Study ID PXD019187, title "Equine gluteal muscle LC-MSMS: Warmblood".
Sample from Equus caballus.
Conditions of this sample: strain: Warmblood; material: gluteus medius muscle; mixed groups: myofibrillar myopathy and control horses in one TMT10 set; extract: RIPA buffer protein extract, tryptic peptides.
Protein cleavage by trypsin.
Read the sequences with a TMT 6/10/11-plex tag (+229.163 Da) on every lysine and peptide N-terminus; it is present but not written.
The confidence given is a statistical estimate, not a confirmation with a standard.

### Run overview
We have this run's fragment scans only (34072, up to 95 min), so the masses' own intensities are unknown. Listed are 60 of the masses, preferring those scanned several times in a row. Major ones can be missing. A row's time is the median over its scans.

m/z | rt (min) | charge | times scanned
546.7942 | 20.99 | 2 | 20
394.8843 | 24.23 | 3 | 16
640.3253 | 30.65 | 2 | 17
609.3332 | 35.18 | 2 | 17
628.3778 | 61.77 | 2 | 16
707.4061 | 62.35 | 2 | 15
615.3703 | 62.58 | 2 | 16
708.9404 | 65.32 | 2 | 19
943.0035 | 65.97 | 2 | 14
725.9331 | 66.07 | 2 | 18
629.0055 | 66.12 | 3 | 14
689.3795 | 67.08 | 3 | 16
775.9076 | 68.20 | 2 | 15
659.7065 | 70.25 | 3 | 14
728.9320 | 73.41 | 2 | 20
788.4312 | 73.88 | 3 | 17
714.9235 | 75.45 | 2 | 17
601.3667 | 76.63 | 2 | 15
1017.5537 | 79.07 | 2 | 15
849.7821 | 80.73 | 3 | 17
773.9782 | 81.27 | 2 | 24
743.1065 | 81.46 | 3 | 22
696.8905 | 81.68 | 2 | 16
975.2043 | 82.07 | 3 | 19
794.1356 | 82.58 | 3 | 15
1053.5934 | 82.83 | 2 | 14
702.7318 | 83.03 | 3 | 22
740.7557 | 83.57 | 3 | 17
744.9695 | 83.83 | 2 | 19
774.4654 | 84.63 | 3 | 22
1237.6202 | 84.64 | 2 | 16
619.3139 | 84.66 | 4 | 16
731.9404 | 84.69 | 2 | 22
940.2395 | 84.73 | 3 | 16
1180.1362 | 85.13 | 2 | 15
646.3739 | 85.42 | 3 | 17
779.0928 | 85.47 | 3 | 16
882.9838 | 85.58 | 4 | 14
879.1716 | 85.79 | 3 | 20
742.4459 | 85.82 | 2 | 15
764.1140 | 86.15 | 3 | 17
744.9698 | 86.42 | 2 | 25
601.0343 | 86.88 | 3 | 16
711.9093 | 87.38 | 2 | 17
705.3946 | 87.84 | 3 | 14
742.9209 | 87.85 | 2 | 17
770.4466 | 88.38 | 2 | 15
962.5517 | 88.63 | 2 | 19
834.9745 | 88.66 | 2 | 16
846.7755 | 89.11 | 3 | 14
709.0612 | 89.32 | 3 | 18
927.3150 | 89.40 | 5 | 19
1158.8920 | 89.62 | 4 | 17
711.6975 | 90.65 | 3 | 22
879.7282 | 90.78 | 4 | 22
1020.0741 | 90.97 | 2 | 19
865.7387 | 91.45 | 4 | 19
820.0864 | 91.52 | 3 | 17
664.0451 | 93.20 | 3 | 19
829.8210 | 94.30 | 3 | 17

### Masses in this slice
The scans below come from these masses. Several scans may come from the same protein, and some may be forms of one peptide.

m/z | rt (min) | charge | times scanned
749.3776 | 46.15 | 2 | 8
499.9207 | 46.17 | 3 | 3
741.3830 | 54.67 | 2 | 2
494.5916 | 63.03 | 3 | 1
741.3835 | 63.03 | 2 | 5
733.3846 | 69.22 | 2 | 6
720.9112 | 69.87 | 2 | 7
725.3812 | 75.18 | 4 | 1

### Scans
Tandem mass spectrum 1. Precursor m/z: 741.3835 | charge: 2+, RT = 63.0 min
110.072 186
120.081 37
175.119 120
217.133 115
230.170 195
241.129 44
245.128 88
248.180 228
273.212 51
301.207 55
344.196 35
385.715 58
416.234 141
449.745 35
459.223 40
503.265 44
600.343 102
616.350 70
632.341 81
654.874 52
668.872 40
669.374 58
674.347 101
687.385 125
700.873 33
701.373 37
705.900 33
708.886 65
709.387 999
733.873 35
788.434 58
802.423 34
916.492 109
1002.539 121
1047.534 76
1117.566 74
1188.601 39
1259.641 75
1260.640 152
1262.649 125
Match: ADSLATQMLM[Oxidation]R
How sure: high
Lower-ranked matches: ADSLATQM[Oxidation]LMR - very low
The doubt is over which residue is modified.
From: Sarcalumenin (SRL, F6WRB4)
Fragment matches (best match): 175.119 is y1 | 230.170 is cleaved tag | 273.212 is a1 | 301.207 is b1 | 416.234 is b2 | 503.265 is b3 | 616.350 is b4 | 669.374 is b5-H2O | 687.385 is b5 | 709.387 is p-CH4SO++ | 788.434 is b6 | 802.423 is y7-CH4SO | 916.492 is b7 | 1002.539 is y9-CH4SO | 1047.534 is b8 | 1117.566 is y10-CH4SO

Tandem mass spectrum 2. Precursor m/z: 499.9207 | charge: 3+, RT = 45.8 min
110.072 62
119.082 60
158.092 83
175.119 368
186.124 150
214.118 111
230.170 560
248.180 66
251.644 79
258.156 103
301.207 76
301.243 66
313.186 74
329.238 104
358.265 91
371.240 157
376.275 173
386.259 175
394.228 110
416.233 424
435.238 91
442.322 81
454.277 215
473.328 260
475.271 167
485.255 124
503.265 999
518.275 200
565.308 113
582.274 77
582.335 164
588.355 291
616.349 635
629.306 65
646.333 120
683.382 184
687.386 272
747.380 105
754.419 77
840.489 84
Compared with scan 1, the neutral mass is about 15.99 Da heavier. Shared peaks include scan 1's b1, b2, b3, b4, b5 and y1.
Match: ADSLATQM[Oxidation]LM[Oxidation]R
How sure: very high
Lower-ranked matches: none close
From: Sarcalumenin (SRL, F6WRB4)
Fragment matches: 158.092 is y1-NH3 | 175.119 is y1 | 230.170 is cleaved tag | 258.156 is y2-CH4SO | 301.207 is b1 | 371.240 is y3-CH4SO | 416.233 is b2 | 435.238 is y3 | 475.271 is a3 | 485.255 is b3-H2O | 503.265 is b3 | 518.275 is y4-CH4SO | 582.274 is y4 | 588.355 is a4 | 616.349 is b4 | 646.333 is y5-CH4SO | 687.386 is b5 | 747.380 is y6-CH4SO

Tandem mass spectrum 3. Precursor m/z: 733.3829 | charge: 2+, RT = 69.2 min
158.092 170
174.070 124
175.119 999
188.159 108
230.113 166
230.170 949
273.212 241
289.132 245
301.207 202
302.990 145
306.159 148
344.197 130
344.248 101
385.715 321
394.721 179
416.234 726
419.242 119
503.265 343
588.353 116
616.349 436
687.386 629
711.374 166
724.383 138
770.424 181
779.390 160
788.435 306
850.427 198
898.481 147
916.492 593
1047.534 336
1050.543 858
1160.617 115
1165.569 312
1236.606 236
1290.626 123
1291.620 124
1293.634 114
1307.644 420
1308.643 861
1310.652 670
Relative to scan 1, this peptide measures about 16.00 Da lighter. Recurring here: that scan's b2, b3, b4, b5, b6, b7, b8 and y1.
Match: ADSLATQMLMR
How sure: very high
Lower-ranked matches: none close
From: Sarcalumenin (SRL, F6WRB4)
Fragment matches: 158.092 is y1-NH3 | 175.119 is y1 | 230.113 is int(TQ) | 230.170 is cleaved tag | 273.212 is a1 | 289.132 is y2-NH3 | 301.207 is b1 | 306.159 is y2 | 416.234 is b2 | 419.242 is y3 | 503.265 is b3 | 588.353 is a4 | 616.349 is b4 | 687.386 is b5 | 724.383 is p-H2O++ | 770.424 is b6-H2O | 779.390 is y6 | 788.435 is b6 | 850.427 is y7 | 898.481 is b7-H2O | 916.492 is b7 | 1047.534 is b8 | 1050.543 is y9 | 1160.617 is b9 | 1165.569 is y10

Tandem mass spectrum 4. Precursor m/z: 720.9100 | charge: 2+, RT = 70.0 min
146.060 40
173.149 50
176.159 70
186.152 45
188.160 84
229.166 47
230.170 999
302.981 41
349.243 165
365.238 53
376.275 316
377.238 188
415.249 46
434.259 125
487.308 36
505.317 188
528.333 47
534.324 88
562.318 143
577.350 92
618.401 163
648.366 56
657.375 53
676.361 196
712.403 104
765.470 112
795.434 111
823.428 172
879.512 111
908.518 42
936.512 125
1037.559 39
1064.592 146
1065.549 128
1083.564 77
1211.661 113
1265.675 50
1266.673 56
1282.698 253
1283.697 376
Match: FGQNFLEK
How sure: very high
Lower-ranked matches: none close
From: Sarcalumenin (SRL, F6WRB4)
Fragment matches: 230.170 is cleaved tag | 349.243 is a1 | 376.275 is y1 | 377.238 is b1 | 434.259 is b2 | 487.308 is y2-H2O | 505.317 is y2 | 534.324 is a3 | 562.318 is b3 | 618.401 is y3 | 648.366 is a4 | 676.361 is b4 | 712.403 is p-NH3++ | 765.470 is y4 | 795.434 is a5 | 823.428 is b5 | 879.512 is y5 | 908.518 is a6 | 936.512 is b6 | 1037.559 is a7 | 1064.592 is y7 | 1065.549 is b7

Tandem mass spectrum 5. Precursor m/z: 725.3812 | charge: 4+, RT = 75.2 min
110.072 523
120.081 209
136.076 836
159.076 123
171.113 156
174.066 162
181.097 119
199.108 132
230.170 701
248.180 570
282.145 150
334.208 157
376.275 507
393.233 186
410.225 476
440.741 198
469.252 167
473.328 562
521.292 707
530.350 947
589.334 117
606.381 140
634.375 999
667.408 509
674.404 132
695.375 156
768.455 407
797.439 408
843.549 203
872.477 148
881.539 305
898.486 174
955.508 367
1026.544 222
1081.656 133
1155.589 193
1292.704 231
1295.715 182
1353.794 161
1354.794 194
Match: YQLYTGAEPTTSEFTVLTHGPK
How sure: very high
Lower-ranked matches: none close
From: Sarcalumenin (SRL, F6WRB4)
Fragment matches: 110.072 is Imm-H | 120.081 is Imm-F | 136.076 is Imm-Y | 159.076 is int(TG) | 171.113 is int(PT-CO) | 181.097 is int(PT-H2O) | 199.108 is int(PT) | 230.170 is cleaved tag | 334.208 is y4++ | 376.275 is y1 | 393.233 is b1 | 473.328 is y2 | 521.292 is b2 | 530.350 is y3 | 606.381 is a3 | 634.375 is b3 | 667.408 is y4 | 768.455 is y5 | 797.439 is b4 | 872.477 is y14++ | 881.539 is y6 | 898.486 is b5 | 955.508 is b6 | 1026.544 is b7 | 1081.656 is y8 | 1155.589 is b8

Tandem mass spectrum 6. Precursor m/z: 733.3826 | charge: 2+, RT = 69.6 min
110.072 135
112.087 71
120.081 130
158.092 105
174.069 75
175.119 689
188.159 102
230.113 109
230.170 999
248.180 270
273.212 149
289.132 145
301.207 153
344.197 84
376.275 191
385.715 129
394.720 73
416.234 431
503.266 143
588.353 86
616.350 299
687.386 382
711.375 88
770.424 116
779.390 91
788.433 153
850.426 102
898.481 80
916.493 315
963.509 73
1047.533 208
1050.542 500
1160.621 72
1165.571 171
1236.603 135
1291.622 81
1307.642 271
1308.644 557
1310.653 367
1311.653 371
The same precursor as scan 3 and at about the same time. Shared peaks include that scan's b7, b8, b9, y1, y6, y7, y9 and y10.
Match: ADSLATQMLMR
How sure: very high
Lower-ranked matches: none close
From: Sarcalumenin (SRL, F6WRB4)
Fragment matches: 112.087 is Imm-R-NH3 | 158.092 is y1-NH3 | 175.119 is y1 | 230.113 is int(TQ) | 230.170 is cleaved tag | 273.212 is a1 | 289.132 is y2-NH3 | 301.207 is b1 | 416.234 is b2 | 503.266 is b3 | 588.353 is a4 | 616.350 is b4 | 687.386 is b5 | 770.424 is b6-H2O | 779.390 is y6 | 788.433 is b6 | 850.426 is y7 | 898.481 is b7-H2O | 916.493 is b7 | 963.509 is y8 | 1047.533 is b8 | 1050.542 is y9 | 1160.621 is b9 | 1165.571 is y10

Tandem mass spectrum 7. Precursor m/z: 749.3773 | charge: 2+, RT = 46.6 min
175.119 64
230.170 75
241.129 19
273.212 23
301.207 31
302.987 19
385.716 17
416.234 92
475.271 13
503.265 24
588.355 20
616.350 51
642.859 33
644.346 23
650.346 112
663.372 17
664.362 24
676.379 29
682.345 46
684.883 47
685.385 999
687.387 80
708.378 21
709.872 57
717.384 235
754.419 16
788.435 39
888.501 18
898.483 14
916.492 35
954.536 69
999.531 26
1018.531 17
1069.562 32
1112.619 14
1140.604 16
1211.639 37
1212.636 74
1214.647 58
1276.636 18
The same neutral mass as scan 2, in a different charge state. Shared peaks include scan 2's b1, b2, b3, b4, b5 and y1.
Match: ADSLATQM[Oxidation]LM[Oxidation]R
How sure: very high
Lower-ranked matches: none close
From: Sarcalumenin (SRL, F6WRB4)
Fragment matches: 175.119 is y1 | 230.170 is cleaved tag | 273.212 is a1 | 301.207 is b1 | 416.234 is b2 | 475.271 is a3 | 503.265 is b3 | 588.355 is a4 | 616.350 is b4 | 687.387 is b5 | 717.384 is p-CH4SO++ | 788.435 is b6 | 888.501 is a7 | 898.483 is b7-H2O | 916.492 is b7 | 999.531 is b8-CH4SO | 1018.531 is y9-CH4SO | 1112.619 is b9-CH4SO

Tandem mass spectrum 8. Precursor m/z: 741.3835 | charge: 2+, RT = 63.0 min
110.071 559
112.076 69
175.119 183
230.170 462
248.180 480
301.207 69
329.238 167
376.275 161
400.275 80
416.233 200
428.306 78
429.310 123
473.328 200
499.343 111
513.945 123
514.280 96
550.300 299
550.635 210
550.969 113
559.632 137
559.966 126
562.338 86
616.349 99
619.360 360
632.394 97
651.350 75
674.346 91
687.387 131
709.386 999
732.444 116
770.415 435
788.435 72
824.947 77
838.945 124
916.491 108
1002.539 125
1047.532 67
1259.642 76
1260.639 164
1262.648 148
Same precursor as scan 1 and at about the same time. The peaks in common include that scan's b1, b2, b4, b5, b6, b7, b8 and y1.
Match: ADSLATQMLM[Oxidation]R
How sure: high
Lower-ranked matches: none close
From: Sarcalumenin (SRL, F6WRB4)
Fragment matches: 175.119 is y1 | 230.170 is cleaved tag | 301.207 is b1 | 416.233 is b2 | 616.349 is b4 | 687.387 is b5 | 709.386 is p-CH4SO++ | 788.435 is b6 | 916.491 is b7 | 1002.539 is y9-CH4SO | 1047.532 is b8

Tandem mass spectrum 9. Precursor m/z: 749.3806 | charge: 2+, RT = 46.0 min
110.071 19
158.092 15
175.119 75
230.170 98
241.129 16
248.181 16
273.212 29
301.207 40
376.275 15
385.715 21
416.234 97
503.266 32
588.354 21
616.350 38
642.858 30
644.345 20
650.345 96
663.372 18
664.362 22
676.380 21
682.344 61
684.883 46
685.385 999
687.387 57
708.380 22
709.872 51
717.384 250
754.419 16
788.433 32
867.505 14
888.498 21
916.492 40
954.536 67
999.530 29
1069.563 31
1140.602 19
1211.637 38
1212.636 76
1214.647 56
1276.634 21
Same neutral mass as scan 2, in a different charge state and at about the same time. Recurring here: scan 2's b1, b2, b3, b4, b5 and y1.
Match: ADSLATQM[Oxidation]LM[Oxidation]R
How sure: very high
Lower-ranked matches: none close
From: Sarcalumenin (SRL, F6WRB4)
Fragment matches: 158.092 is y1-NH3 | 175.119 is y1 | 230.170 is cleaved tag | 273.212 is a1 | 301.207 is b1 | 416.234 is b2 | 503.266 is b3 | 588.354 is a4 | 616.350 is b4 | 687.387 is b5 | 717.384 is p-CH4SO++ | 788.433 is b6 | 888.498 is a7 | 916.492 is b7 | 999.530 is b8-CH4SO

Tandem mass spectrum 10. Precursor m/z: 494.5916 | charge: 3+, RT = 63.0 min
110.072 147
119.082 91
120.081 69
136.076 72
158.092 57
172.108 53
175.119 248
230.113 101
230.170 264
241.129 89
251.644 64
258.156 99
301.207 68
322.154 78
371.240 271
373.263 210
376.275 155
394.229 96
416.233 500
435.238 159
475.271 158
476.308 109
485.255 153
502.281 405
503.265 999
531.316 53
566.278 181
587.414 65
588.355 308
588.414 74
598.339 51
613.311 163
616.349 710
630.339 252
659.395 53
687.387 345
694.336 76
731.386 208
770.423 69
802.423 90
The same neutral mass as scan 1, at another charge and at about the same time. The peaks in common include that scan's b1, b2, b3, b4, b5 and y1.
Match: ADSLATQMLM[Oxidation]R
How sure: very high
Lower-ranked matches: none close
From: Sarcalumenin (SRL, F6WRB4)
Fragment matches: 158.092 is y1-NH3 | 175.119 is y1 | 230.113 is int(TQ) | 230.170 is cleaved tag | 258.156 is y2-CH4SO | 301.207 is b1 | 322.154 is y2 | 371.240 is y3-CH4SO | 416.233 is b2 | 435.238 is y3 | 475.271 is a3 | 485.255 is b3-H2O | 502.281 is y4-CH4SO | 503.265 is b3 | 566.278 is y4 | 588.355 is a4 | 598.339 is b4-H2O | 616.349 is b4 | 630.339 is y5-CH4SO | 659.395 is a5 | 687.387 is b5 | 694.336 is y5 | 731.386 is y6-CH4SO | 770.423 is b6-H2O | 802.423 is y7-CH4SO

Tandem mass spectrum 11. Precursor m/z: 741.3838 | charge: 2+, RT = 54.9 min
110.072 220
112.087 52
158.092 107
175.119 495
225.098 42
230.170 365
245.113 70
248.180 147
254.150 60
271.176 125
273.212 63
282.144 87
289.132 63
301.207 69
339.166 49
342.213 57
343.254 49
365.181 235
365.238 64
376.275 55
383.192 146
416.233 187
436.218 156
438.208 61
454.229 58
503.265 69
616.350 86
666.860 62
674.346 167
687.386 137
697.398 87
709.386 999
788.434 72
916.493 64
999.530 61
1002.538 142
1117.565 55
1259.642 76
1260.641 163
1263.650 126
The same neutral mass as scan 10, at another charge, but 8 min earlier. A modification may sit on another residue here, which would move the fragments between the two sites. Recurring here: scan 10's b1, b2, b3, b4, b5 and y1.
Match: ADSLATQM[Oxidation]LMR
How sure: high
Lower-ranked matches: none close
From: Sarcalumenin (SRL, F6WRB4)
Fragment matches: 112.087 is Imm-R-NH3 | 158.092 is y1-NH3 | 175.119 is y1 | 230.170 is cleaved tag | 273.212 is a1 | 289.132 is y2-NH3 | 301.207 is b1 | 416.233 is b2 | 503.265 is b3 | 616.350 is b4 | 687.386 is b5 | 709.386 is p-CH4SO++ | 788.434 is b6 | 916.493 is b7 | 999.530 is b8-CH4SO | 1002.538 is y9-CH4SO | 1117.565 is y10-CH4SO

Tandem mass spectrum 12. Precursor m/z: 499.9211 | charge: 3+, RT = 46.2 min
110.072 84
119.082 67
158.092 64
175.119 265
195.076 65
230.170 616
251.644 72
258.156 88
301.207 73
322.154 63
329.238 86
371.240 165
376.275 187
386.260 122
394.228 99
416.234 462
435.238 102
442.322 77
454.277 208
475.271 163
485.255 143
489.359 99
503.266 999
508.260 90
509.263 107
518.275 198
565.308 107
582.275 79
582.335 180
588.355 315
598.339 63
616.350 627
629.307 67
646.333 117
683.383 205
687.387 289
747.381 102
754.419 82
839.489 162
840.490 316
Same precursor as scan 2 and at about the same time. Recurring here: scan 2's b1, b2, b3, b4, b5, y1, y3 and y4.
Match: ADSLATQM[Oxidation]LM[Oxidation]R
How sure: very high
Lower-ranked matches: none close
From: Sarcalumenin (SRL, F6WRB4)
Fragment matches: 158.092 is y1-NH3 | 175.119 is y1 | 230.170 is cleaved tag | 258.156 is y2-CH4SO | 301.207 is b1 | 322.154 is y2 | 371.240 is y3-CH4SO | 416.234 is b2 | 435.238 is y3 | 475.271 is a3 | 485.255 is b3-H2O | 503.266 is b3 | 518.275 is y4-CH4SO | 582.275 is y4 | 588.355 is a4 | 598.339 is b4-H2O | 616.350 is b4 | 646.333 is y5-CH4SO | 687.387 is b5 | 747.381 is y6-CH4SO

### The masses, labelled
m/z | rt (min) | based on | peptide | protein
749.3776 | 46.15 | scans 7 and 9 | ADSLATQM[Oxidation]LM[Oxidation]R | SRL
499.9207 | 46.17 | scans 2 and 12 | ADSLATQM[Oxidation]LM[Oxidation]R | SRL
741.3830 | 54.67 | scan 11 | ADSLATQM[Oxidation]LMR | SRL
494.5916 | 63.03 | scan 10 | ADSLATQMLM[Oxidation]R | SRL
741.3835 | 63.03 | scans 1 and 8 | ADSLATQMLM[Oxidation]R | SRL
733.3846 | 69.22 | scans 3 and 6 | ADSLATQMLMR | SRL
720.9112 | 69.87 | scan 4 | FGQNFLEK | SRL
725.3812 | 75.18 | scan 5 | YQLYTGAEPTTSEFTVLTHGPK | SRL

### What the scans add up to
- Scans 1, 2, 3, 4, 5, 6, 7, 8, 9, 10, 11 and 12: 3 peptides of Sarcalumenin (SRL, F6WRB4). These scans cover residues 480-501, 524-531 and 616-626 of its 832 residues.